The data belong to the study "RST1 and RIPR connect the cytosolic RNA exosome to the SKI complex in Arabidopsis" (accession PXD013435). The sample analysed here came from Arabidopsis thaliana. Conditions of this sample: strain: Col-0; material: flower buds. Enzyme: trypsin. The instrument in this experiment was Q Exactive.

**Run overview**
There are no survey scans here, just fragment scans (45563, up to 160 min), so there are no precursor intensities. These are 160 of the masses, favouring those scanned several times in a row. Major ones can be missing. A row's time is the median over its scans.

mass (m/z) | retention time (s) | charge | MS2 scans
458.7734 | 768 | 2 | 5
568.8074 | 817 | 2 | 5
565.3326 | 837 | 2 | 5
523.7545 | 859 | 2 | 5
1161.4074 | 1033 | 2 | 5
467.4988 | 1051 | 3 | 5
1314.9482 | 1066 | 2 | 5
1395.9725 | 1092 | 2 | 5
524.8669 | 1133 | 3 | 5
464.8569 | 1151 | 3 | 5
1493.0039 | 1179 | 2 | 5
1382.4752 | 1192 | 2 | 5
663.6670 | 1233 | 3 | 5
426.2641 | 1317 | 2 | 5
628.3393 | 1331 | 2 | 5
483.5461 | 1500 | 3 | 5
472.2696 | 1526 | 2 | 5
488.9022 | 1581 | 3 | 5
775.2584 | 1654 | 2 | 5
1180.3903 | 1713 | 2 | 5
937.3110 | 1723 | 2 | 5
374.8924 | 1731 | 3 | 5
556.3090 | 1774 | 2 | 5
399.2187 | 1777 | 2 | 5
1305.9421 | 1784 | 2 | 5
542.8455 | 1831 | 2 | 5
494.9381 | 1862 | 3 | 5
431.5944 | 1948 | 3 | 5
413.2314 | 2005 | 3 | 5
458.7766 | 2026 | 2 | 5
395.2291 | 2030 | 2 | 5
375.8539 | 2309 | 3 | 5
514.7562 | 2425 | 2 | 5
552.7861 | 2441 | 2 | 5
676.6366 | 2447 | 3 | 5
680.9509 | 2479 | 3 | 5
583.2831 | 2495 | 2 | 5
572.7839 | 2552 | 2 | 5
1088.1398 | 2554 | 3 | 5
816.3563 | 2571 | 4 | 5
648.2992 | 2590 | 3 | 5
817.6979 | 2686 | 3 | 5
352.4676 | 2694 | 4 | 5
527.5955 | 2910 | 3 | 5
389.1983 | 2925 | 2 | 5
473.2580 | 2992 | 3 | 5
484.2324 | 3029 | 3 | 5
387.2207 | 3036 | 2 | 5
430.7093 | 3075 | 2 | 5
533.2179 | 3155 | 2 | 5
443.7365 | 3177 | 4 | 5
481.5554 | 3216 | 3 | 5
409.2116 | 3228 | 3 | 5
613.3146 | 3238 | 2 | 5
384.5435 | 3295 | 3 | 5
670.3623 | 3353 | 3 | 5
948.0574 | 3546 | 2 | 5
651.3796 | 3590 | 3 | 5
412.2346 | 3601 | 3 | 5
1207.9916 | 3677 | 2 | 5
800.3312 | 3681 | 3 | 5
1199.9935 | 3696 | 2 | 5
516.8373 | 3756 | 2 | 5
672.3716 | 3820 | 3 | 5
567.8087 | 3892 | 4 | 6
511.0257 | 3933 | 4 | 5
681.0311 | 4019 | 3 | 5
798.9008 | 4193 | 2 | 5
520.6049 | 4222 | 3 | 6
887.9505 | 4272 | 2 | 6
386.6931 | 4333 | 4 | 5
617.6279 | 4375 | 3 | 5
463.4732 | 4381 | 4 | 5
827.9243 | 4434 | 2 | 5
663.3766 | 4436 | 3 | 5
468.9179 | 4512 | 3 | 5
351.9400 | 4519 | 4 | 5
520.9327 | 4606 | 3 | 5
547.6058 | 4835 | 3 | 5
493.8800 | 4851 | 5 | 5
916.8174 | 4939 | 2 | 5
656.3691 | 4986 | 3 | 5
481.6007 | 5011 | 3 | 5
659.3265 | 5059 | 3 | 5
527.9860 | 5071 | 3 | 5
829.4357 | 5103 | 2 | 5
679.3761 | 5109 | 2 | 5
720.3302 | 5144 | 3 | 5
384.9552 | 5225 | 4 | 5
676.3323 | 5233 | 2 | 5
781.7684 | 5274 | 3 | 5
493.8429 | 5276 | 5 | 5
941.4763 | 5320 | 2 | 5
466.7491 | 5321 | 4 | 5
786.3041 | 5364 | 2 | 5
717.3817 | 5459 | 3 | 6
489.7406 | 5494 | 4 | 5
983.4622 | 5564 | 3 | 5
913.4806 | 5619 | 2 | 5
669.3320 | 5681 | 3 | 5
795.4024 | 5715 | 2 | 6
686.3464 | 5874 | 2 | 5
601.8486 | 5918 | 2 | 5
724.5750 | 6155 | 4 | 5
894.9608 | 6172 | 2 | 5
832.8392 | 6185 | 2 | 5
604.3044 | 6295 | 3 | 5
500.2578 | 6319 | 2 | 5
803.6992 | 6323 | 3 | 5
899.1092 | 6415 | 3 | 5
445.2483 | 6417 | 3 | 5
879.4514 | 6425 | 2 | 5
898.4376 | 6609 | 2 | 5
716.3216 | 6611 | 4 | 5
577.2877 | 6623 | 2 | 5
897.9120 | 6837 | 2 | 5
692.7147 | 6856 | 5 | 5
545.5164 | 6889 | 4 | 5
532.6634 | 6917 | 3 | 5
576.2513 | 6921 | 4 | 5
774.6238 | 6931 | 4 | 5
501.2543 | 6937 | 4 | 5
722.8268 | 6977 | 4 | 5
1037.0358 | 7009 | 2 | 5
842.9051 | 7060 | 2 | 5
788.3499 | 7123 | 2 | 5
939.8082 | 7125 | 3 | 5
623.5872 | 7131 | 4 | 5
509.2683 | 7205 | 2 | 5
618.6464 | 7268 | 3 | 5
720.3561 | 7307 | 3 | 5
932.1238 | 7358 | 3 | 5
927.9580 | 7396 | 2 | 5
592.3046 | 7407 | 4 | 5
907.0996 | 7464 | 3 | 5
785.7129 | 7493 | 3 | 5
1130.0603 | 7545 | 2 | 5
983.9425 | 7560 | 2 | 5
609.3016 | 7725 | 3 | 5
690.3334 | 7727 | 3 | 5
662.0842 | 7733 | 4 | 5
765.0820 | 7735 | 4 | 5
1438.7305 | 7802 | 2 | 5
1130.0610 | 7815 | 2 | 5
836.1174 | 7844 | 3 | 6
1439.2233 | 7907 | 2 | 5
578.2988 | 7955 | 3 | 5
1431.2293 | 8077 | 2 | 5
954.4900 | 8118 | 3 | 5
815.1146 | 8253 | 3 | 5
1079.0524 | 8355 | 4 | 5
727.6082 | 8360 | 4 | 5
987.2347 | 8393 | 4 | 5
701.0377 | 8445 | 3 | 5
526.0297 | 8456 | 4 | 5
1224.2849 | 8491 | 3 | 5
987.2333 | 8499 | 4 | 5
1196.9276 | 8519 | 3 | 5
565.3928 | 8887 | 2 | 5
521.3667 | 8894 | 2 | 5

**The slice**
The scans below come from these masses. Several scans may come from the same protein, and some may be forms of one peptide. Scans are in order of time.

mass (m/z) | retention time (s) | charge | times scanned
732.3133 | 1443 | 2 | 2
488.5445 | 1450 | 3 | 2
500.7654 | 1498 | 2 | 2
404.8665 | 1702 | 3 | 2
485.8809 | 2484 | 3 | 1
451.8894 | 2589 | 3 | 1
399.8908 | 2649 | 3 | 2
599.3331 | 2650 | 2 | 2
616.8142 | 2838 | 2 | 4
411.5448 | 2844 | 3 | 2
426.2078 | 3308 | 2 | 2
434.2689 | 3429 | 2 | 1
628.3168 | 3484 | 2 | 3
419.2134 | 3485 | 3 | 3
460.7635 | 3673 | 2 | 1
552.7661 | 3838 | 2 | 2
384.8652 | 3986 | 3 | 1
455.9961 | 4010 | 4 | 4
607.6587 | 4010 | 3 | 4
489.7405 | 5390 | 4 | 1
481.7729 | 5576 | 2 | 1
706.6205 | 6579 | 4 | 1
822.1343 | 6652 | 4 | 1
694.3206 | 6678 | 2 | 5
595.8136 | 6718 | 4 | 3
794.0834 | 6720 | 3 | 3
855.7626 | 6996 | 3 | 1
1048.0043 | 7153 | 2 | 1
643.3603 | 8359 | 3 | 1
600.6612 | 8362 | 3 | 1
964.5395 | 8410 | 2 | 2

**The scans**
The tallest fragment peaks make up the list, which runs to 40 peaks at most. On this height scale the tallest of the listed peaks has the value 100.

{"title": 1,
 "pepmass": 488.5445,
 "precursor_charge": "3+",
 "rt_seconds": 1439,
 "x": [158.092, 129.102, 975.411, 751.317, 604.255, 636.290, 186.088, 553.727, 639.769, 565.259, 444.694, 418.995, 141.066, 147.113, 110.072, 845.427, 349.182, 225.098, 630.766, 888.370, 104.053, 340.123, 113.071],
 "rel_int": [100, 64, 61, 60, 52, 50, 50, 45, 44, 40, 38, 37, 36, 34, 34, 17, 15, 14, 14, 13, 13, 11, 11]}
Possible peptides:
1) NAATMSHDASESSR	secure
Protein: Uncharacterized protein T1G12.19 (T1G12.19, Q9CA03)
Fragment ions:
158.09 → a2
975.41 → y9
751.32 → y7
604.26 → y11^2
636.29 → y6
186.09 → b2
553.73 → y10^2
639.77 → y12^2
565.26 → y5
444.69 → y8^2
110.07 → immonium H
349.18 → y3
225.10 → int(SH)
630.77 → y12-H2O^2
888.37 → y8
104.05 → immonium M
340.12 → int(SHD)

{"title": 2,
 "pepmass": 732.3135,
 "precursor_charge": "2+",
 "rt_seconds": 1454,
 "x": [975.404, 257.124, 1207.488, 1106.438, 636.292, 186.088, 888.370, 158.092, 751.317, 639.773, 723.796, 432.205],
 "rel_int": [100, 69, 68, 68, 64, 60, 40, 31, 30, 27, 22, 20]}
The same neutral mass as scan 1, at another charge and at about the same time. Recurring here: scan 1's b2, y6, y7, y8, y9 and y12^2.
Possible peptides:
1) NAATMSHDASESSR	secure
Protein: Uncharacterized protein T1G12.19 (T1G12.19, Q9CA03)
Fragment ions:
975.40 → y9
257.12 → b3
1207.49 → y11
1106.44 → y10
636.29 → y6
186.09 → b2
888.37 → y8
158.09 → a2
751.32 → y7
639.77 → y12^2
723.80 → parent-NH3^2

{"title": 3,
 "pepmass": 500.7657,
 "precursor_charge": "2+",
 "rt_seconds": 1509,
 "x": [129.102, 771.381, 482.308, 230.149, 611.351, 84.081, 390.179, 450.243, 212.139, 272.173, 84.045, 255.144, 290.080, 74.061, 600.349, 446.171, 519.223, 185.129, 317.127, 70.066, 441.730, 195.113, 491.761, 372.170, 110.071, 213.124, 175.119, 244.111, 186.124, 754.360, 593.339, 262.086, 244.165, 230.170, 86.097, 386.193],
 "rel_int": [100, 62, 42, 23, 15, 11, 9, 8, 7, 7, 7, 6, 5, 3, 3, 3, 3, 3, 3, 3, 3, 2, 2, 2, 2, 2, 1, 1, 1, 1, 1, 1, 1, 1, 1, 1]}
Possible peptides:
1) TKC(+57.02)EPLPR	secure
Protein: Glycerol-3-phosphate 2-O-acyltransferase 6 (GPAT6, O80437)
Fragment ions:
771.38 → y6
482.31 → y4
230.15 → b2
611.35 → y5
84.08 → immonium K-NH3
390.18 → b3
450.24 → y7^2
212.14 → b2-H2O
272.17 → y2
84.05 → immonium E-H2O
255.14 → y2-NH3
290.08 → int(C(+57.02)E)
74.06 → a1
519.22 → b4
70.07 → immonium P
441.73 → y7-NH3^2
491.76 → parent-H2O^2
372.17 → b3-H2O
213.12 → b2-NH3
175.12 → y1
754.36 → y6-NH3
593.34 → y5-H2O
262.09 → int(C(+57.02)E-CO)
86.10 → immonium L/I
386.19 → y6^2

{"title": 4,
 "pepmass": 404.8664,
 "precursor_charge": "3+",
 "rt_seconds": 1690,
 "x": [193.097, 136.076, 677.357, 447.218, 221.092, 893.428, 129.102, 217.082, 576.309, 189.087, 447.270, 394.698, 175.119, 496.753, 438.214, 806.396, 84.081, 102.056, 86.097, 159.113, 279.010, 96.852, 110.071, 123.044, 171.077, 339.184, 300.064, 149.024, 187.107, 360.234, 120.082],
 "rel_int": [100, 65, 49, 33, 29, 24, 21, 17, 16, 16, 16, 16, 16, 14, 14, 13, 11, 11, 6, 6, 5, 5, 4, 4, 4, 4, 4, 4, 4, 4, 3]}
Possible peptides:
1) GYVSETESGKR	secure
Protein: Protochlorophyllide reductase B, chloroplastic (PORB, P21218)
Fragment ions:
193.10 → a2
136.08 → immonium Y
677.36 → y6
447.22 → y8^2
221.09 → b2
893.43 → y8
217.08 → int(SE)
576.31 → y5
189.09 → int(SE-CO)
447.27 → y4
394.70 → y7-H2O^2
175.12 → y1
496.75 → y9^2
438.21 → y8-H2O^2
806.40 → y7
84.08 → immonium K-NH3
102.06 → immonium E
159.11 → int(VS-CO)
339.18 → y6^2
187.11 → int(VS)
360.23 → y3

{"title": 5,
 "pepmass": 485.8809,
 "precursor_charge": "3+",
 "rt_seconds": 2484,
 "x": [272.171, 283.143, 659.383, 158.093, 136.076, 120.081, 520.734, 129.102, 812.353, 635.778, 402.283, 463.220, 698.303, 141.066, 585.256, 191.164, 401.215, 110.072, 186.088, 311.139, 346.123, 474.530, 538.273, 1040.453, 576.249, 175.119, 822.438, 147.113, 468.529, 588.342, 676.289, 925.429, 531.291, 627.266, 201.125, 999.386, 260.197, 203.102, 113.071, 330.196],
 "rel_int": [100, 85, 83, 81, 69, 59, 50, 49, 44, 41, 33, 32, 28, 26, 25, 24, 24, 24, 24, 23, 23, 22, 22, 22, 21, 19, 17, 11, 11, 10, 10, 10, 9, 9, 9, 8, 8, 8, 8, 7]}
Possible peptides:
1) NATEDLNC(+57.02)HEPR	secure
Protein: Uncharacterized protein T1G12.19 (T1G12.19, Q9CA03)
Fragment ions:
272.17 → y2
158.09 → a2
520.73 → y8^2
812.35 → y6
635.78 → y10^2
463.22 → y7^2
698.30 → y5
585.26 → y9^2
401.22 → y3
110.07 → immonium H
186.09 → b2
346.12 → int(TED)
538.27 → y4
1040.45 → y8
576.25 → y9-H2O^2
175.12 → y1
925.43 → y7
627.27 → b6-NH3

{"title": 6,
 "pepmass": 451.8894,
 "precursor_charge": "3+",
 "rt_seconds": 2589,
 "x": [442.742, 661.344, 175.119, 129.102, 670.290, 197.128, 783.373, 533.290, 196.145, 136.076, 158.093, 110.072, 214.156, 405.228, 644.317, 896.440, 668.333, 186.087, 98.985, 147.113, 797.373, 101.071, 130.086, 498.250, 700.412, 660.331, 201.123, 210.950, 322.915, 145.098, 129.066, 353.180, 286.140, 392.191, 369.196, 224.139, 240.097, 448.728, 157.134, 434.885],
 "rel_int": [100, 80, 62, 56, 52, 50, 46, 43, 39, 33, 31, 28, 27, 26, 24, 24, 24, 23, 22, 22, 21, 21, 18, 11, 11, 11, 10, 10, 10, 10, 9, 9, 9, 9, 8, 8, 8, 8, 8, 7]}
Possible peptides:
1) NAANTVIGDEGHR	secure
Protein: ABC transporter G family member 19 (ABCG19, Q9M3D6) (or a close relative)
Fragment ions:
175.12 → y1
670.29 → y6
783.37 → y7
158.09 → a2
110.07 → immonium H
186.09 → b2
286.14 → int(IGD)
392.19 → y7^2
369.20 → y3
240.10 → b3-NH3

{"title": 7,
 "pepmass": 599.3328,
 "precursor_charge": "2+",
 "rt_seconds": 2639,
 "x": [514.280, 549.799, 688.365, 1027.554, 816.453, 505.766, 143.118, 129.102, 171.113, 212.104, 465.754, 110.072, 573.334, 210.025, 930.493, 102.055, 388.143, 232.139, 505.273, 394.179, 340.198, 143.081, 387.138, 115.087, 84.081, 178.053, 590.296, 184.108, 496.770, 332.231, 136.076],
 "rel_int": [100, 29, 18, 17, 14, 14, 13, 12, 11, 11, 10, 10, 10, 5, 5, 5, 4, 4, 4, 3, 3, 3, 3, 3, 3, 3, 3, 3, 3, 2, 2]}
Possible peptides:
1) VAPNKDEVLGR	secure
Protein: FT-interacting protein 4 (FTIP4, Q9C8H3) (or a close relative)
Fragment ions:
514.28 → y9^2
549.80 → y10^2
688.37 → y6
1027.55 → y9
816.45 → y7
505.77 → y9-NH3^2
143.12 → a2
171.11 → b2
212.10 → int(PN)
465.75 → y8^2
573.33 → y5
930.49 → y8
102.06 → immonium E
232.14 → y2
505.27 → y9-H2O^2
340.20 → int(PNK)
84.08 → immonium K-NH3
184.11 → int(PN-CO)

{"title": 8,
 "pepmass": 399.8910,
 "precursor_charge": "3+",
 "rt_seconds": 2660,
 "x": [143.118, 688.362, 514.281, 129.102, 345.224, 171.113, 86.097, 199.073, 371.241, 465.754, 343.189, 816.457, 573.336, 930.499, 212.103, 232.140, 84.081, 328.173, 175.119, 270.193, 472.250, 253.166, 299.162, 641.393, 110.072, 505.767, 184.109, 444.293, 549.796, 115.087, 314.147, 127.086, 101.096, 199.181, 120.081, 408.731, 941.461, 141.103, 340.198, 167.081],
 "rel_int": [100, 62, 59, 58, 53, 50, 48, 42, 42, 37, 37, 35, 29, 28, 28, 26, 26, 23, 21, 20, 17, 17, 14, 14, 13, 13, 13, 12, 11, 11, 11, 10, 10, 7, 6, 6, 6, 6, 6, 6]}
The same neutral mass as scan 7, in a different charge state and at about the same time. Shared peaks include scan 7's y2, y5, y6, y7, y8, y8^2, y9^2 and y10^2.
Possible peptides:
1) VAPNKDEVLGR	secure
Protein: FT-interacting protein 4 (FTIP4, Q9C8H3) (or a close relative)
Fragment ions:
143.12 → a2
688.36 → y6
514.28 → y9^2
345.22 → y3
171.11 → b2
86.10 → immonium L/I
465.75 → y8^2
343.19 → y9^3
816.46 → y7
573.34 → y5
930.50 → y8
212.10 → int(PN)
232.14 → y2
84.08 → immonium K-NH3
175.12 → y1
505.77 → y9-NH3^2
184.11 → int(PN-CO)
444.29 → y4
549.80 → y10^2
408.73 → y7^2
340.20 → int(PNK)

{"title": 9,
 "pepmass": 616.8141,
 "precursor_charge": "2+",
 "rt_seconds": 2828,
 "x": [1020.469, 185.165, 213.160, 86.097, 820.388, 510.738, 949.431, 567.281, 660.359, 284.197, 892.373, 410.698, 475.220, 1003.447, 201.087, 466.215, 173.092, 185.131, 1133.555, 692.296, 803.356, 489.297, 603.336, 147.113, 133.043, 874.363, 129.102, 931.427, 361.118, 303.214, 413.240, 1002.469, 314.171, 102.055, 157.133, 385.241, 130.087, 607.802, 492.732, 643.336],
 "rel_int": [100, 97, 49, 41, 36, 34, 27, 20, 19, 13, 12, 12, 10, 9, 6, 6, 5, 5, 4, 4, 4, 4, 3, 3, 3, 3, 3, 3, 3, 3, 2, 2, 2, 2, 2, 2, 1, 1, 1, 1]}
Possible peptides:
1) VIAEC(+57.02)GNWRK	secure
Protein: NAD(P)H-quinone oxidoreductase subunit N, chloroplastic (ndhN, Q9LVM2)
Fragment ions:
1020.47 → y8
185.17 → a2
213.16 → b2
86.10 → immonium L/I
820.39 → y6
510.74 → y8^2
949.43 → y7
567.28 → y9^2
660.36 → y5
284.20 → b3
410.70 → y6^2
475.22 → y7^2
1003.45 → y8-NH3
201.09 → int(AE)
466.22 → y7-H2O^2
173.09 → int(AE-CO)
185.13 → int(IA)
1133.56 → y9
803.36 → y6-NH3
489.30 → y3
603.34 → y4
147.11 → y1
133.04 → immonium C(cam)
129.10 → y1-H2O
931.43 → y7-H2O
361.12 → int(AEC(+57.02))
303.21 → y2
413.24 → b4
314.17 → int(IAE)
102.06 → immonium E
157.13 → int(IA-CO)
130.09 → y1-NH3
643.34 → y5-NH3

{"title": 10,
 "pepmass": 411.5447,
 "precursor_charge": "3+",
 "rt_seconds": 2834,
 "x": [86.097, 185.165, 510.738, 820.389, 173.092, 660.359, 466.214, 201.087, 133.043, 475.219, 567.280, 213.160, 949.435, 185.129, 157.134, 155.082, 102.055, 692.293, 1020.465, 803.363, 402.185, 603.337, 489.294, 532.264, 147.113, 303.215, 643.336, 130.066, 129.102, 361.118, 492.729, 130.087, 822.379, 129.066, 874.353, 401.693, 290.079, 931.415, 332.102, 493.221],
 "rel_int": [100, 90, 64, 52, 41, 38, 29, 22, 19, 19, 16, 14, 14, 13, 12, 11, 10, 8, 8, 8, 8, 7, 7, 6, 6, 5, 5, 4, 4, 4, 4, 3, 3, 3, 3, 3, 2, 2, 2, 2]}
The same neutral mass as scan 9, in a different charge state and at about the same time. Recurring here: scan 9's y4, y5, y6, y7, y7^2, y8, y8^2 and y9^2.
Possible peptides:
1) VIAEC(+57.02)GNWRK	secure
Protein: NAD(P)H-quinone oxidoreductase subunit N, chloroplastic (ndhN, Q9LVM2)
Fragment ions:
86.10 → immonium L/I
185.17 → a2
510.74 → y8^2
820.39 → y6
173.09 → int(AE-CO)
660.36 → y5
466.21 → y7-H2O^2
201.09 → int(AE)
133.04 → immonium C(cam)
475.22 → y7^2
567.28 → y9^2
213.16 → b2
949.44 → y7
185.13 → int(IA)
157.13 → int(IA-CO)
102.06 → immonium E
1020.47 → y8
803.36 → y6-NH3
402.19 → y6-NH3^2
603.34 → y4
489.29 → y3
147.11 → y1
303.22 → y2
643.34 → y5-NH3
129.10 → y1-H2O
361.12 → int(AEC(+57.02))
130.09 → y1-NH3
290.08 → int(EC(+57.02))
931.42 → y7-H2O
332.10 → int(C(+57.02)GN)

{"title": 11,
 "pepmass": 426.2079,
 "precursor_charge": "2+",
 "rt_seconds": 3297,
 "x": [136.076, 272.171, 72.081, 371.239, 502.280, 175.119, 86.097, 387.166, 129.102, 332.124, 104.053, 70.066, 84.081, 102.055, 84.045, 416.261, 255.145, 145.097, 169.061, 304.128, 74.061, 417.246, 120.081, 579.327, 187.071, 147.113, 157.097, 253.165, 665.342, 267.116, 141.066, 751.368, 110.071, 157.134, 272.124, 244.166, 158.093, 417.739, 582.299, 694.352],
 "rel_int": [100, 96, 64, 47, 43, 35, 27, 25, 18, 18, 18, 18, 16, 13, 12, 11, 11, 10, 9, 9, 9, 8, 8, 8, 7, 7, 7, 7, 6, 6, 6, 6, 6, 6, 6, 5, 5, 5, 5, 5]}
Possible peptides:
1) EGYMVPR	secure
Protein: Glycerol-3-phosphate 2-O-acyltransferase 6 (GPAT6, O80437)
Fragment ions:
136.08 → immonium Y
272.17 → y2
72.08 → immonium V
371.24 → y3
502.28 → y4
175.12 → y1
332.12 → b3-H2O
104.05 → immonium M
70.07 → immonium P
102.06 → a1
84.05 → immonium E-H2O
255.15 → y2-NH3
169.06 → b2-H2O
187.07 → b2
665.34 → y5
158.09 → y1-NH3

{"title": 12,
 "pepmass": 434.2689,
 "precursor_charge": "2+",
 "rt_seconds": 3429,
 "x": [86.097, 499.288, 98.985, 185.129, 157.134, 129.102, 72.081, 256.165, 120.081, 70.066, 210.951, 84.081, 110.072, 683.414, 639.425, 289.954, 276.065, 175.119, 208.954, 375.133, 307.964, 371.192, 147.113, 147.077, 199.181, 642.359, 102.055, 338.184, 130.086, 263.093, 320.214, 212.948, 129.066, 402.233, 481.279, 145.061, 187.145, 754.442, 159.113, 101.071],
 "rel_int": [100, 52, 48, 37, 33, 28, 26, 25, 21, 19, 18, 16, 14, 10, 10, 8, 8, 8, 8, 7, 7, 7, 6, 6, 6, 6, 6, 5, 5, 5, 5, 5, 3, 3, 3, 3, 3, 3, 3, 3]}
Possible peptides:
1) LAALPPSAK	secure
Protein: NAD(P)H-quinone oxidoreductase subunit N, chloroplastic (ndhN, Q9LVM2)
Fragment ions:
86.10 → immonium L/I
499.29 → y5
185.13 → b2
157.13 → a2
129.10 → y1-H2O
256.17 → b3
70.07 → immonium P
84.08 → immonium K-NH3
683.41 → y7
147.11 → y1
130.09 → y1-NH3
402.23 → y4
481.28 → y5-H2O
754.44 → y8

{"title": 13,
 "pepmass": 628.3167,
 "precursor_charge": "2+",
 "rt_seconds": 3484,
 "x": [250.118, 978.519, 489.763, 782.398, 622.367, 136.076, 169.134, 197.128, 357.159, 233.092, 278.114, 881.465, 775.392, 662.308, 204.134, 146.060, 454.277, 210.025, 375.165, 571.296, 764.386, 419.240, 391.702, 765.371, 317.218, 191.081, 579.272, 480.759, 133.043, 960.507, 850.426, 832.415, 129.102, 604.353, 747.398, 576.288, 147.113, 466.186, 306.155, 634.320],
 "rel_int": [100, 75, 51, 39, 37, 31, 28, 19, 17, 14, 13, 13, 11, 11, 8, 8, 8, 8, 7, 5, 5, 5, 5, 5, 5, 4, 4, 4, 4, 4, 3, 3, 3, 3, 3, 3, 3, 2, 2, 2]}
Possible peptides:
1) NYPVC(+57.02)PAHLGK	secure
Protein: NAD(P)H-quinone oxidoreductase subunit N, chloroplastic (ndhN, Q9LVM2)
Fragment ions:
250.12 → a2
978.52 → y9
489.76 → y9^2
782.40 → y7
622.37 → y6
136.08 → immonium Y
169.13 → int(PV-CO)
197.13 → int(PV)
357.16 → b3-H2O
278.11 → b2
881.47 → y8
662.31 → int(PVC(+57.02)PAH)
204.13 → y2
454.28 → y4
375.17 → b3
571.30 → y10^2
419.24 → int(PAHL)
391.70 → y7^2
765.37 → y7-NH3
317.22 → y3
133.04 → immonium C(cam)
129.10 → y1-H2O
147.11 → y1
466.19 → int(C(+57.02)PAH)
306.16 → int(PAH)

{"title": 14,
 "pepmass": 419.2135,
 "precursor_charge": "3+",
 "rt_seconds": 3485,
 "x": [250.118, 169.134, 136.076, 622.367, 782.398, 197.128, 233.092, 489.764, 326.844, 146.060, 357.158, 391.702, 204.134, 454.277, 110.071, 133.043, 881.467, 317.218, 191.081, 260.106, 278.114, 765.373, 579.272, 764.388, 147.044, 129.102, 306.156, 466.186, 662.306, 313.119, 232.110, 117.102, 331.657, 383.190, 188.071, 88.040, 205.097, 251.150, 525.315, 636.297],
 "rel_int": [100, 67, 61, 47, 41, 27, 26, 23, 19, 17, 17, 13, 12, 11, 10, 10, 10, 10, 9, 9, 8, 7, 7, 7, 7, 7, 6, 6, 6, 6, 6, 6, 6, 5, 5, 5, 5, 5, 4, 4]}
The same neutral mass as scan 13, in a different charge state and at about the same time. The peaks in common include that scan's y2, y3, y4, y6, y7, y7^2, y8 and y9^2.
Possible peptides:
1) NYPVC(+57.02)PAHLGK	secure
Protein: NAD(P)H-quinone oxidoreductase subunit N, chloroplastic (ndhN, Q9LVM2)
Fragment ions:
250.12 → a2
169.13 → int(PV-CO)
136.08 → immonium Y
622.37 → y6
782.40 → y7
197.13 → int(PV)
489.76 → y9^2
326.84 → y9^3
357.16 → b3-H2O
391.70 → y7^2
204.13 → y2
454.28 → y4
110.07 → immonium H
133.04 → immonium C(cam)
881.47 → y8
317.22 → y3
260.11 → b2-H2O
278.11 → b2
765.37 → y7-NH3
129.10 → y1-H2O
306.16 → int(PAH)
466.19 → int(C(+57.02)PAH)
662.31 → int(PVC(+57.02)PAH)
383.19 → y7-NH3^2
251.15 → int(HL)
525.32 → y5

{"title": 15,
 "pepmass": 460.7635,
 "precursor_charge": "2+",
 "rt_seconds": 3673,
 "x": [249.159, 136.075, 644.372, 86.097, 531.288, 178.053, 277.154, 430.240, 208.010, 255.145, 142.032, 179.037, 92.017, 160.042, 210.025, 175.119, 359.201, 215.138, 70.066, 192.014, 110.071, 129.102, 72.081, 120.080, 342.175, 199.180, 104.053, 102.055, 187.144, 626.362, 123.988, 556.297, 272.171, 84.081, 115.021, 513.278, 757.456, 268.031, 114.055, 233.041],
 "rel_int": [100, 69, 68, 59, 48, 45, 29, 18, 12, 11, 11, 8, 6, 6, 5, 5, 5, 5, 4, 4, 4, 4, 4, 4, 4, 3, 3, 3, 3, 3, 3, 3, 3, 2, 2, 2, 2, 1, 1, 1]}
Possible peptides:
1) YIITASPR	secure
Protein: Glycerol-3-phosphate 2-O-acyltransferase 6 (GPAT6, O80437)
Fragment ions:
249.16 → a2
136.08 → immonium Y
644.37 → y6
86.10 → immonium L/I
531.29 → y5
277.15 → b2
430.24 → y4
255.15 → y2-NH3
175.12 → y1
359.20 → y3
215.14 → int(IT)
70.07 → immonium P
342.18 → y3-NH3
187.14 → int(IT-CO)
626.36 → y6-H2O
272.17 → y2
513.28 → y5-H2O
757.46 → y7

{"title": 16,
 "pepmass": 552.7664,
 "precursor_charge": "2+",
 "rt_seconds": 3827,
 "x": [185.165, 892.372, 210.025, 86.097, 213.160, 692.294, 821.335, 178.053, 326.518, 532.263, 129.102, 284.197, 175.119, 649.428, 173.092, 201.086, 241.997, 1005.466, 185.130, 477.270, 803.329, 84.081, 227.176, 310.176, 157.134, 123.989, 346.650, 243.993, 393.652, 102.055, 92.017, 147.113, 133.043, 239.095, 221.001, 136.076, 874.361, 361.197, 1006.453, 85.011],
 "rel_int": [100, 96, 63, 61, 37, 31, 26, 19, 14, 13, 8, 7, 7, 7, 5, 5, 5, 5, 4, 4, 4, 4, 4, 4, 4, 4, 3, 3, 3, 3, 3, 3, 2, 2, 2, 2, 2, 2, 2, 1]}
Against scan 10, this peptide measures about 128.09 Da lighter. Shared peaks include scan 10's b2. Shifted by that mass: that scan's y2 to 175.12 (y1 here), y3 to 361.20 (y2 here), y5 to 532.26 (y4 here), y6 to 692.29 (y5 here), y7 to 821.34 (y6 here).
Possible peptides:
1) VIAEC(+57.02)GNWR	secure
Protein: NAD(P)H-quinone oxidoreductase subunit N, chloroplastic (ndhN, Q9LVM2)
Fragment ions:
185.17 → a2
892.37 → y7
86.10 → immonium L/I
213.16 → b2
692.29 → y5
821.34 → y6
532.26 → y4
284.20 → b3
175.12 → y1
173.09 → int(AE-CO)
201.09 → int(AE)
185.13 → int(IA)
803.33 → y6-H2O
157.13 → int(IA-CO)
346.65 → y5^2
102.06 → immonium E
133.04 → immonium C(cam)
874.36 → y7-H2O
361.20 → y2

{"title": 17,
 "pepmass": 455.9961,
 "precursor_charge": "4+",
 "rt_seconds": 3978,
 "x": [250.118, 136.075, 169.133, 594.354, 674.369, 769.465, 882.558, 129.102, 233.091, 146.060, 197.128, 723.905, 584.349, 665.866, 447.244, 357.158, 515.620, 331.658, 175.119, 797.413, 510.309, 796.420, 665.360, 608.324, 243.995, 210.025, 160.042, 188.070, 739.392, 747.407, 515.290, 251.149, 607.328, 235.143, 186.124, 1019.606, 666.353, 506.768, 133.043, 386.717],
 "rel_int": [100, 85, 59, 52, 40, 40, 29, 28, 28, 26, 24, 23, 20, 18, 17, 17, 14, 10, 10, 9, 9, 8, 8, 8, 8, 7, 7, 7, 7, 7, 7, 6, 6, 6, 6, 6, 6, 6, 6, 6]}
Against scan 13, the neutral mass is about 565.34 Da heavier. Shifted by that mass, divided by the ion's charge: scan 13's y2 to 769.47 (y7 here), y3 to 882.56 (y8 here), y4 to 1019.61 (y9 here), y7^2 to 674.37 (y12^2 here).
Possible peptides:
1) NYPVC(+57.02)PAHLGKQPIAR	secure
Protein: NAD(P)H-quinone oxidoreductase subunit N, chloroplastic (ndhN, Q9LVM2)
Fragment ions:
250.12 → a2
136.08 → immonium Y
169.13 → int(PV-CO)
594.35 → y11^2
674.37 → y12^2
769.47 → y7
882.56 → y8
197.13 → int(PV)
723.91 → y13^2
584.35 → y5
357.16 → b3-H2O
175.12 → y1
510.31 → y9^2
515.29 → y14^3
251.15 → int(HL)
186.12 → int(GK)
1019.61 → y9
133.04 → immonium C(cam)
386.72 → y14^4

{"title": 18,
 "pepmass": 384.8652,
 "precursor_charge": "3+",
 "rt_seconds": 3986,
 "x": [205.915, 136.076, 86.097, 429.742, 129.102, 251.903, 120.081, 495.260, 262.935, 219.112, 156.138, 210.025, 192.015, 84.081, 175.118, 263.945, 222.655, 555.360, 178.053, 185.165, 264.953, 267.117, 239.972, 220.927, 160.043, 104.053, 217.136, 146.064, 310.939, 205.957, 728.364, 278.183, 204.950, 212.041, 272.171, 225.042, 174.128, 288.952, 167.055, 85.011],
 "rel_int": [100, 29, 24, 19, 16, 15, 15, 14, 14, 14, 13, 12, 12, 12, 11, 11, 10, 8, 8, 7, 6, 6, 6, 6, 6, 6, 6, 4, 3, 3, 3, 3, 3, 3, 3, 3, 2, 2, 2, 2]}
Possible peptides:
1) YMIEGDLRR	probable
Protein: Small ribosomal subunit protein uS13c (RPS13, P42732)
Fragment ions:
136.08 → immonium Y
86.10 → immonium L/I
429.74 → y7^2
495.26 → y8^2
175.12 → y1
222.66 → y3^2
267.12 → a2
104.05 → immonium M
728.36 → y6-NH3

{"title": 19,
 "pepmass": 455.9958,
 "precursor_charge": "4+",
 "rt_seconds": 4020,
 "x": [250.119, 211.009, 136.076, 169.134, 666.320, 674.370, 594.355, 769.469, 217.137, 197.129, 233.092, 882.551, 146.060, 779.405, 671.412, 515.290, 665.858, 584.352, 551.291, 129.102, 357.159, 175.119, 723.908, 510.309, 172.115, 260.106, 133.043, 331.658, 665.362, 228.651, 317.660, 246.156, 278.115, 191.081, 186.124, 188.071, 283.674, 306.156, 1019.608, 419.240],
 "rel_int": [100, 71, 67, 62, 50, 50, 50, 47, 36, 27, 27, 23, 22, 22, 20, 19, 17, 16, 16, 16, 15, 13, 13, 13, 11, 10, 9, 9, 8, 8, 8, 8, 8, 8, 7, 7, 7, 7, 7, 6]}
The same precursor as scan 17. Shared peaks include scan 17's y7, y8, y9, y9^2, y11^2, y12^2, y13^2 and y14^3.
Possible peptides:
1) NYPVC(+57.02)PAHLGKQPIAR	secure
Protein: NAD(P)H-quinone oxidoreductase subunit N, chloroplastic (ndhN, Q9LVM2)
Fragment ions:
250.12 → a2
136.08 → immonium Y
169.13 → int(PV-CO)
674.37 → y12^2
594.36 → y11^2
769.47 → y7
197.13 → int(PV)
882.55 → y8
779.41 → b14-H2O^2
515.29 → y14^3
665.86 → y12-NH3^2
584.35 → y5
357.16 → b3-H2O
175.12 → y1
723.91 → y13^2
510.31 → y9^2
260.11 → b2-H2O
133.04 → immonium C(cam)
228.65 → y4^2
246.16 → y2
278.12 → b2
186.12 → int(GK)
306.16 → int(PAH)
1019.61 → y9
419.24 → int(PAHL)

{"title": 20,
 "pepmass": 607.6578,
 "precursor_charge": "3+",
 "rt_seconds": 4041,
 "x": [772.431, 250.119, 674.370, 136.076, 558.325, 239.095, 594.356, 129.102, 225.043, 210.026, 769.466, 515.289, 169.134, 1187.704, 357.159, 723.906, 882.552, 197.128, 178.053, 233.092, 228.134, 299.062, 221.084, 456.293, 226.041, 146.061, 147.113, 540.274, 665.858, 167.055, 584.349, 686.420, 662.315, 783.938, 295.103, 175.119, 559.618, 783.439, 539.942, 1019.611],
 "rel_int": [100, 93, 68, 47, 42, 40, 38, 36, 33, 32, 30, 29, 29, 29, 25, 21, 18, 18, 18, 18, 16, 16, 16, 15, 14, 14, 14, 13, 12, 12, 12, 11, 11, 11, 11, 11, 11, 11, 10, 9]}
The same neutral mass as scan 19, in a different charge state and at about the same time. The peaks in common include scan 19's y5, y7, y8, y9, y11^2, y12^2, y13^2 and y14^3.
Possible peptides:
1) NYPVC(+57.02)PAHLGKQPIAR	secure
Protein: NAD(P)H-quinone oxidoreductase subunit N, chloroplastic (ndhN, Q9LVM2)
Fragment ions:
772.43 → y14^2
250.12 → a2
674.37 → y12^2
136.08 → immonium Y
594.36 → y11^2
769.47 → y7
515.29 → y14^3
169.13 → int(PV-CO)
1187.70 → y11
357.16 → b3-H2O
723.91 → y13^2
882.55 → y8
197.13 → int(PV)
456.29 → y4
665.86 → y12-NH3^2
584.35 → y5
175.12 → y1
1019.61 → y9

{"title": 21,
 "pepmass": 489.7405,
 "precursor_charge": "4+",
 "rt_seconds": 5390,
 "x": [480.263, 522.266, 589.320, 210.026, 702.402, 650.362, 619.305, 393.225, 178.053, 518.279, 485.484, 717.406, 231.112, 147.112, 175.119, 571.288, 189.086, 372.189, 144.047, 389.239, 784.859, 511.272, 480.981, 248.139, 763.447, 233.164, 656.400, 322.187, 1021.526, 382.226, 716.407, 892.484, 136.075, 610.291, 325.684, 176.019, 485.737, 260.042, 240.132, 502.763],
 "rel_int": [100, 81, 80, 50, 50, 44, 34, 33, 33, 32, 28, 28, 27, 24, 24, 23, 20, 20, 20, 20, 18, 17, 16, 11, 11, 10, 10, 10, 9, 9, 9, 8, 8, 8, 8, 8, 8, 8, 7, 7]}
Possible peptides: no reliable match

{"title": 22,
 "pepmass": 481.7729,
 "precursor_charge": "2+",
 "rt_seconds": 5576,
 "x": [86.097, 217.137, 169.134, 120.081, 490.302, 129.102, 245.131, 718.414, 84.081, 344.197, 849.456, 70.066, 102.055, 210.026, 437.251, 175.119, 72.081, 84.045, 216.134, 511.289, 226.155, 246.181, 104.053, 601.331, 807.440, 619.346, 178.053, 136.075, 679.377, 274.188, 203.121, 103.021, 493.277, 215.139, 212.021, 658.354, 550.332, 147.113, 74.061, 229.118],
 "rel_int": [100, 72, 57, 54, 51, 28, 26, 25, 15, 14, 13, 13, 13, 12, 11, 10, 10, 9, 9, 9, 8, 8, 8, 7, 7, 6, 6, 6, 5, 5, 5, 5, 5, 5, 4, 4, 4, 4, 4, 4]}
Possible peptides:
1) IMVEPFVK	secure
Protein: Glycerol-3-phosphate 2-O-acyltransferase 6 (GPAT6, O80437)
Fragment ions:
86.10 → immonium L/I
217.14 → a2
120.08 → immonium F
490.30 → y4
129.10 → y1-H2O
245.13 → b2
718.41 → y6
84.08 → immonium K-NH3
344.20 → b3
849.46 → y7
70.07 → immonium P
102.06 → immonium E
72.08 → immonium V
84.05 → immonium E-H2O
246.18 → y2
104.05 → immonium M
601.33 → y5-H2O
619.35 → y5
147.11 → y1
229.12 → int(VE)

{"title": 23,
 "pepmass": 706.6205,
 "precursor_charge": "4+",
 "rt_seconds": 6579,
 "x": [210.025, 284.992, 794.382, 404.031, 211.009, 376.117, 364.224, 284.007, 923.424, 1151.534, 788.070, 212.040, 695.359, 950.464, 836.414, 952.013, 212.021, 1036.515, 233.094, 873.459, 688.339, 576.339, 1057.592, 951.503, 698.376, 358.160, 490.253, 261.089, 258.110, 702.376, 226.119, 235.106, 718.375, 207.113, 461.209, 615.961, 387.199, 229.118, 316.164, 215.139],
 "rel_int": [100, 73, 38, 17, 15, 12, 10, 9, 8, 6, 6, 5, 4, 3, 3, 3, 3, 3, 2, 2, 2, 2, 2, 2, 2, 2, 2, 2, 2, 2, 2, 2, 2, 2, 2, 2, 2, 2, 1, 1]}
Possible peptides:
1) FSVKPLDSFGVKEPVDKNEMTQSIK	probable
Protein: Uncharacterized protein T1G12.19 (T1G12.19, Q9CA03)
Fragment ions:
788.07 → y21^3
695.36 → y12^2
950.46 → y8
836.41 → y7
873.46 → b16^2
576.34 → y5
702.38 → parent-NH3^4
235.11 → b2
207.11 → a2
316.16 → b3-H2O

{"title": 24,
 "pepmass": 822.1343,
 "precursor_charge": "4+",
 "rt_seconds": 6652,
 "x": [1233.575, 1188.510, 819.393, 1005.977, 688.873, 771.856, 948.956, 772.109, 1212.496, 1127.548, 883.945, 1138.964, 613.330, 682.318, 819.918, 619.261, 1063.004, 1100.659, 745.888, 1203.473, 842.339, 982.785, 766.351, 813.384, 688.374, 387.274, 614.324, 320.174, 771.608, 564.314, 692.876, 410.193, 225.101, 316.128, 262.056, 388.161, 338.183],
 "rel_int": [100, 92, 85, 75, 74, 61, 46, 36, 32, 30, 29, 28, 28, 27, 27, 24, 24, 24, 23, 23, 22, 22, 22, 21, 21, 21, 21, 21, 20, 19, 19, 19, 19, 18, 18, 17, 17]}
Possible peptides:
1) LSHADSAHPDELDEEFDTFPTSRPSDIVR as its M+2 isotope	probable
Protein: FT-interacting protein 4 (FTIP4, Q9C8H3) (or a close relative)
Fragment ions:
1005.98 → y17^2
688.87 → y12^2 isotope
771.86 → y27^4 isotope
772.11 → y27^4 2nd isotope
883.95 → y15^2
682.32 → b7
745.89 → y13^2
982.79 → y26^3
688.37 → y12^2
387.27 → y3
320.17 → b3-H2O
771.61 → y27^4
564.31 → y10^2
410.19 → b8^2
338.18 → b3

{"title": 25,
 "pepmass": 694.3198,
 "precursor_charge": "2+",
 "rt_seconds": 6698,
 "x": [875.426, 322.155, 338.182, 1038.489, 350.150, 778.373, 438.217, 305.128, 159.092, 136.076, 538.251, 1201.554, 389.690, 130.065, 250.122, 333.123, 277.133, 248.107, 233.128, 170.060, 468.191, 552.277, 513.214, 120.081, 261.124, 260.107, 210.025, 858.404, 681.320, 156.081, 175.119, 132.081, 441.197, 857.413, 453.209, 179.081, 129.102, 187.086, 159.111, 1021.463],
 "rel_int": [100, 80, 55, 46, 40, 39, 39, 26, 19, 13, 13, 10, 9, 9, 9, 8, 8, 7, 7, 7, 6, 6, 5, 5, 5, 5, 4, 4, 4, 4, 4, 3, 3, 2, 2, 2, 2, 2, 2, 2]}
Possible peptides:
1) WYYPPEVDYR	secure
Protein: NAD(P)H-quinone oxidoreductase subunit N, chloroplastic (ndhN, Q9LVM2)
Fragment ions:
875.43 → y7
322.16 → a2
338.18 → y2
1038.49 → y8
350.15 → b2
778.37 → y6
438.22 → y7^2
159.09 → immonium W
136.08 → immonium Y
538.25 → int(PPEVD)
1201.55 → y9
389.69 → y6^2
233.13 → int(YP-CO)
552.28 → y4
513.21 → b3
261.12 → int(YP)
858.40 → y7-NH3
681.32 → y5
175.12 → y1
441.20 → int(PEVD)
857.41 → y7-H2O
453.21 → y3
1021.46 → y8-NH3

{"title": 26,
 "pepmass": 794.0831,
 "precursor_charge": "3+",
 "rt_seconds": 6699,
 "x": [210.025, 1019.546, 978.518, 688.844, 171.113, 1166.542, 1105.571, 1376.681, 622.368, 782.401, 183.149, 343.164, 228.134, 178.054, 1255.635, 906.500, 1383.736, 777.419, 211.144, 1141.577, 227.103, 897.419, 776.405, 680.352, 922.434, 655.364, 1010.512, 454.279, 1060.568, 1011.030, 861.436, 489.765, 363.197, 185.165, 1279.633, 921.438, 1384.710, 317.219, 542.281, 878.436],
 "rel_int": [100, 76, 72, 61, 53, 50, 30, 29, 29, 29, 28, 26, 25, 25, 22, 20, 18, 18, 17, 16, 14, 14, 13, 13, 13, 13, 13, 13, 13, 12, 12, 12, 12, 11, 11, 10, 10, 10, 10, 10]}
Against scan 13, the neutral mass is about 1124.61 Da heavier. Shared peaks include that scan's y3, y4, y6, y7, y9 and y9^2.
Possible peptides:
1) GLGDPETTLLKNYPVC(+57.02)PAHLGK	secure
Protein: NAD(P)H-quinone oxidoreductase subunit N, chloroplastic (ndhN, Q9LVM2)
Fragment ions:
1019.55 → y18^2
978.52 → y9
171.11 → b2
1105.57 → y20^2
622.37 → y6
782.40 → y7
343.16 → b4
228.13 → b3
1255.64 → y11
906.50 → y16^2
1383.74 → y12
1141.58 → y10
227.10 → int(PE)
655.36 → int(PETTLL)
454.28 → y4
1011.03 → y18-NH3^2
489.77 → y9^2
1384.71 → b13-H2O
317.22 → y3
542.28 → int(PETTL)

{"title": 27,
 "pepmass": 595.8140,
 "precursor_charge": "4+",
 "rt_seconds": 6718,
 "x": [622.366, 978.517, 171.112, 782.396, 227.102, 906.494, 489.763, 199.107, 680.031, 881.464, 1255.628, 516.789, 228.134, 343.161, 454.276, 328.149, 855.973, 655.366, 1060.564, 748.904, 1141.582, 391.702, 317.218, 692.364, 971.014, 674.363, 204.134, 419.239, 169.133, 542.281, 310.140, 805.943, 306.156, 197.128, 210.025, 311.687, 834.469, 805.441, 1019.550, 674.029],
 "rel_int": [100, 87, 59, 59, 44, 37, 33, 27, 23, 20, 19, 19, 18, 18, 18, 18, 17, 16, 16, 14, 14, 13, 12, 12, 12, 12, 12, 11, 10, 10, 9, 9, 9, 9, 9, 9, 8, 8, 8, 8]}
The same neutral mass as scan 26, in a different charge state and at about the same time. Recurring here: scan 26's y6, y7, y9, y9^2, y10, y11, y16^2 and y18^2.
Possible peptides:
1) GLGDPETTLLKNYPVC(+57.02)PAHLGK	secure
Protein: NAD(P)H-quinone oxidoreductase subunit N, chloroplastic (ndhN, Q9LVM2)
Fragment ions:
622.37 → y6
978.52 → y9
171.11 → b2
782.40 → y7
227.10 → int(PE)
906.49 → y16^2
489.76 → y9^2
199.11 → int(PE-CO)
680.03 → y18^3
881.46 → y8
1255.63 → y11
228.13 → b3
343.16 → b4
454.28 → y4
328.15 → int(PET)
855.97 → y15^2
655.37 → int(PETTLL)
748.90 → y13^2
1141.58 → y10
391.70 → y7^2
317.22 → y3
692.36 → y12^2
971.01 → y17^2
204.13 → y2
419.24 → int(PAHL)
169.13 → int(PV-CO)
542.28 → int(PETTL)
310.14 → int(PET-H2O)
805.94 → y14^2 isotope
306.16 → int(PAH)
197.13 → int(PV)
311.69 → y6^2
805.44 → y14^2
1019.55 → y18^2

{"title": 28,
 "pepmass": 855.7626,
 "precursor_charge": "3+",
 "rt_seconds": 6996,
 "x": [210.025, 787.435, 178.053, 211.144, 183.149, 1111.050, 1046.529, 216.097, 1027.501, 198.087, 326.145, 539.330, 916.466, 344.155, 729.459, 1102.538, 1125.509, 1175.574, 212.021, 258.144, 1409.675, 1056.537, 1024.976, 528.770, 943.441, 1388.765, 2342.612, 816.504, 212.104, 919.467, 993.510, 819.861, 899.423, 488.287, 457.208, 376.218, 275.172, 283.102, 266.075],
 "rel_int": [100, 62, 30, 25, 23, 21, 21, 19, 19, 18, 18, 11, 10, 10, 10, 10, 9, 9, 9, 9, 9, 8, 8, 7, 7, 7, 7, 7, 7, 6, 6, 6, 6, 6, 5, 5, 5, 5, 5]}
Possible peptides:
1) LNNKEISADAVSFMQEPSLNTQK as its M+1 isotope	probable
Protein: Uncharacterized protein T1G12.19 (T1G12.19, Q9CA03)
Fragment ions:
787.44 → y7
1027.50 → y9-NH3
326.15 → int(NTQ-H2O)
916.47 → y8
344.16 → int(NTQ)
1175.57 → y10
258.14 → y2-NH3
1409.68 → y12
1056.54 → b10
528.77 → b10^2
376.22 → y3
275.17 → y2

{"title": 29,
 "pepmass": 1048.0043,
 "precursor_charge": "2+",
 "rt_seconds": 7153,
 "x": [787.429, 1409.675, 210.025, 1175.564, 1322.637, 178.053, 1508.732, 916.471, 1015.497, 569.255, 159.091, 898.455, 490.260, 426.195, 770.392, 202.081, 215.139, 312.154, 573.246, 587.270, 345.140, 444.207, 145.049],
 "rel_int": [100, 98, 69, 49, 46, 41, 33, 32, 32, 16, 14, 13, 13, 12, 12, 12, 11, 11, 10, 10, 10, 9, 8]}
Possible peptides:
1) EISADAVSFMQEPSLNTQK	probable
Protein: Uncharacterized protein T1G12.19 (T1G12.19, Q9CA03)
Fragment ions:
787.43 → y7
1409.68 → y12
1175.56 → y10
1322.64 → y11
1508.73 → y13
916.47 → y8
569.26 → b6-H2O
898.46 → y8-H2O
490.26 → y4
770.39 → y7-NH3
215.14 → a2
312.15 → b3-H2O
587.27 → b6
345.14 → int(SADA)

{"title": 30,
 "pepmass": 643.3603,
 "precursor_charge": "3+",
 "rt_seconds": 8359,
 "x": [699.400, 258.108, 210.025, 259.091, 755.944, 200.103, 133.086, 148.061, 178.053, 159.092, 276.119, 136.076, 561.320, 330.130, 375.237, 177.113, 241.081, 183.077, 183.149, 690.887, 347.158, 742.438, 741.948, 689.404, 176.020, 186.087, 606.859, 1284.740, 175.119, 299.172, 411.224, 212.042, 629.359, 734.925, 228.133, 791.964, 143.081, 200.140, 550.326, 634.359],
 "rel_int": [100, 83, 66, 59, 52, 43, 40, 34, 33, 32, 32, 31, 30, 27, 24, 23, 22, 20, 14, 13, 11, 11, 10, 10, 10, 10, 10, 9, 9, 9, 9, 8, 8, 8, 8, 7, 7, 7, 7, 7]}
Possible peptides:
1) KFVWKPLAEIANLAAQE	secure
Protein: NAD(P)H-quinone oxidoreductase subunit N, chloroplastic (ndhN, Q9LVM2)
Fragment ions:
699.40 → b12^2
258.11 → y2-H2O
259.09 → y2-NH3
755.94 → b13^2
200.10 → int(AQ)
148.06 → y1
159.09 → immonium W
276.12 → y2
561.32 → b4
330.13 → y3-NH3
375.24 → b3
690.89 → b12-NH3^2
347.16 → y3
689.40 → b5
186.09 → int(AN)
606.86 → b10^2
299.17 → int(IAN)
411.22 → int(PLAE)
228.13 → int(NL)
143.08 → int(AA)
200.14 → int(NL-CO)
550.33 → b9^2

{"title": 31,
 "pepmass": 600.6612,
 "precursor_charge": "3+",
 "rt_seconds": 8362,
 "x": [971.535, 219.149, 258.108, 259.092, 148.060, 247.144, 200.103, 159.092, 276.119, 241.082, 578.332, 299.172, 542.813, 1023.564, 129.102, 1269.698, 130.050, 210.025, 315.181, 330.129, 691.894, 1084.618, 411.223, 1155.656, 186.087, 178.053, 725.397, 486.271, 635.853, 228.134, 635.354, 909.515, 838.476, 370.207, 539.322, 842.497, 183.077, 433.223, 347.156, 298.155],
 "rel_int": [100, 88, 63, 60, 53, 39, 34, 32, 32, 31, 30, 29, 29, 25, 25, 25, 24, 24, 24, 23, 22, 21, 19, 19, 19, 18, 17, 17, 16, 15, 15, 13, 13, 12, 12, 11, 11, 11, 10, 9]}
Relative to scan 30, this peptide measures about 128.10 Da lighter. Recurring here: scan 30's y1, y2 and y3. Shifted by that mass, divided by the ion's charge: scan 30's b3 to 247.14 (b2 here), b4 to 433.22 (b3 here), b9^2 to 486.27 (b8^2 here), b10^2 to 542.81 (b9^2 here), b12^2 to 635.35 (b11^2 here).
Possible peptides:
1) FVWKPLAEIANLAAQE	secure
Protein: NAD(P)H-quinone oxidoreductase subunit N, chloroplastic (ndhN, Q9LVM2)
Fragment ions:
971.54 → b8
219.15 → a2
258.11 → y2-H2O
259.09 → y2-NH3
148.06 → y1
247.14 → b2
200.10 → int(AQ)
159.09 → immonium W
276.12 → y2
578.33 → b10^2
299.17 → int(IAN)
542.81 → b9^2
1269.70 → b11
130.05 → y1-H2O
315.18 → int(WK)
330.13 → y3-NH3
691.89 → b12^2
1084.62 → b9
411.22 → int(PLAE)
1155.66 → b10
186.09 → int(AN)
486.27 → b8^2
635.85 → b11^2 isotope
228.13 → int(NL)
635.35 → b11^2
370.21 → int(ANLA)
842.50 → b7
433.22 → b3
347.16 → y3

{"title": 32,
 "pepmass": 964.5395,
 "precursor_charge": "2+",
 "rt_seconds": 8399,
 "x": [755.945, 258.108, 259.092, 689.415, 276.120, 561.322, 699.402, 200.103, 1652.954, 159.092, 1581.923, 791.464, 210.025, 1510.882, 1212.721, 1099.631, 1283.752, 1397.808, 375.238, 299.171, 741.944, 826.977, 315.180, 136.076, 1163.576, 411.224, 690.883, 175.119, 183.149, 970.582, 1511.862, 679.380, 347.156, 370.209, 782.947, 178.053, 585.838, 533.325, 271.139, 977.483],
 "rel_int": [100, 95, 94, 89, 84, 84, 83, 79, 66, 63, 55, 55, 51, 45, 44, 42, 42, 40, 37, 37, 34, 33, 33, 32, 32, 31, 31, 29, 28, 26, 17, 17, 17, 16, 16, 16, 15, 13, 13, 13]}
Same neutral mass as scan 30, at another charge. The peaks in common include that scan's b3, b4, b5, b12^2, b13^2, y2 and y3.
Possible peptides:
1) KFVWKPLAEIANLAAQE	secure
Protein: NAD(P)H-quinone oxidoreductase subunit N, chloroplastic (ndhN, Q9LVM2)
Fragment ions:
755.95 → b13^2
258.11 → y2-H2O
259.09 → y2-NH3
689.42 → b5
276.12 → y2
561.32 → b4
699.40 → b12^2
200.10 → int(AQ)
1652.95 → b15
159.09 → immonium W
1581.92 → b14
791.46 → b14^2
1510.88 → b13
1212.72 → b10
1099.63 → b9
1283.75 → b11
1397.81 → b12
375.24 → b3
299.17 → int(IAN)
826.98 → b15^2
315.18 → int(WK)
411.22 → int(PLAE)
690.88 → b12-NH3^2
970.58 → b8
347.16 → y3
370.21 → int(ANLA)
782.95 → b14-NH3^2
533.33 → a4
271.14 → int(AAQ)

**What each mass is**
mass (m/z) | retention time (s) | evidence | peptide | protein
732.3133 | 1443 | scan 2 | NAATMSHDASESSR | T1G12.19
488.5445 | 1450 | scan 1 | NAATMSHDASESSR | T1G12.19
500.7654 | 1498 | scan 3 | TKC(+57.02)EPLPR | GPAT6
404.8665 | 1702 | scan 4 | GYVSETESGKR | PORB
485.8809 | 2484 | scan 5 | NATEDLNC(+57.02)HEPR | T1G12.19
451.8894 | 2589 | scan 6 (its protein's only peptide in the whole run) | NAANTVIGDEGHR | ABCG19 (or a close relative) (rests on one peptide)
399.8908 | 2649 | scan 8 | VAPNKDEVLGR | FTIP4 (or a close relative)
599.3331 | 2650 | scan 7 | VAPNKDEVLGR | FTIP4 (or a close relative)
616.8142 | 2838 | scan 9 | VIAEC(+57.02)GNWRK | ndhN
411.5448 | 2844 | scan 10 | VIAEC(+57.02)GNWRK | ndhN
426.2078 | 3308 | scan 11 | EGYMVPR | GPAT6
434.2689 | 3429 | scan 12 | LAALPPSAK | ndhN
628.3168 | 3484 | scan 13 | NYPVC(+57.02)PAHLGK | ndhN
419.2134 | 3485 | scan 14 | NYPVC(+57.02)PAHLGK | ndhN
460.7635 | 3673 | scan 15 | YIITASPR | GPAT6
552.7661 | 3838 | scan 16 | VIAEC(+57.02)GNWR | ndhN
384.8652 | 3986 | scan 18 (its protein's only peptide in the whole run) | YMIEGDLRR | RPS13 (rests on one peptide)
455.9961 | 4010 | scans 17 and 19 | NYPVC(+57.02)PAHLGKQPIAR | ndhN
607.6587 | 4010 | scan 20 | NYPVC(+57.02)PAHLGKQPIAR | ndhN
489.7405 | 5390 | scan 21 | unassigned | -
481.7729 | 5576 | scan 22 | IMVEPFVK | GPAT6
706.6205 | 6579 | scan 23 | FSVKPLDSFGVKEPVDKNEMTQSIK | T1G12.19
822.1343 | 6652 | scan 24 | LSHADSAHPDELDEEFDTFPTSRPSDIVR as its M+2 isotope | FTIP4 (or a close relative)
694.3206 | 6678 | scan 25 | WYYPPEVDYR | ndhN
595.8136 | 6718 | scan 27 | GLGDPETTLLKNYPVC(+57.02)PAHLGK | ndhN
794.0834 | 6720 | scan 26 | GLGDPETTLLKNYPVC(+57.02)PAHLGK | ndhN
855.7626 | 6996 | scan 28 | LNNKEISADAVSFMQEPSLNTQK as its M+1 isotope | T1G12.19
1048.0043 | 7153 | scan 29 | EISADAVSFMQEPSLNTQK | T1G12.19
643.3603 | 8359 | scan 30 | KFVWKPLAEIANLAAQE | ndhN
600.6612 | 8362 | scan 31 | FVWKPLAEIANLAAQE | ndhN
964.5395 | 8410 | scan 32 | KFVWKPLAEIANLAAQE | ndhN

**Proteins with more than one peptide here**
- Scans 1, 2, 5, 23, 28 and 29: 5 peptides of Uncharacterized protein T1G12.19 (T1G12.19, Q9CA03). These scans cover residues 379-390, 605-629, 681-703 and 730-743 of its 963 residues.
- Scans 3, 11, 15 and 22: 4 peptides of Glycerol-3-phosphate 2-O-acyltransferase 6 (GPAT6, O80437). These scans cover residues 127-142 and 213-227 of its 501 residues.
- Scans 7, 8 and 24: 2 peptides of FT-interacting protein 4 (FTIP4, Q9C8H3). These scans cover residues 273-283 and 650-678 of its 776 residues. Each could also come from a close relative.
- Scans 9, 10, 12, 13, 14, 16, 17, 19, 20, 25, 26, 27, 30, 31 and 32: 9 peptides of NAD(P)H-quinone oxidoreductase subunit N, chloroplastic (ndhN, Q9LVM2). These scans cover residues 107-152 and 184-209 of its 209 residues.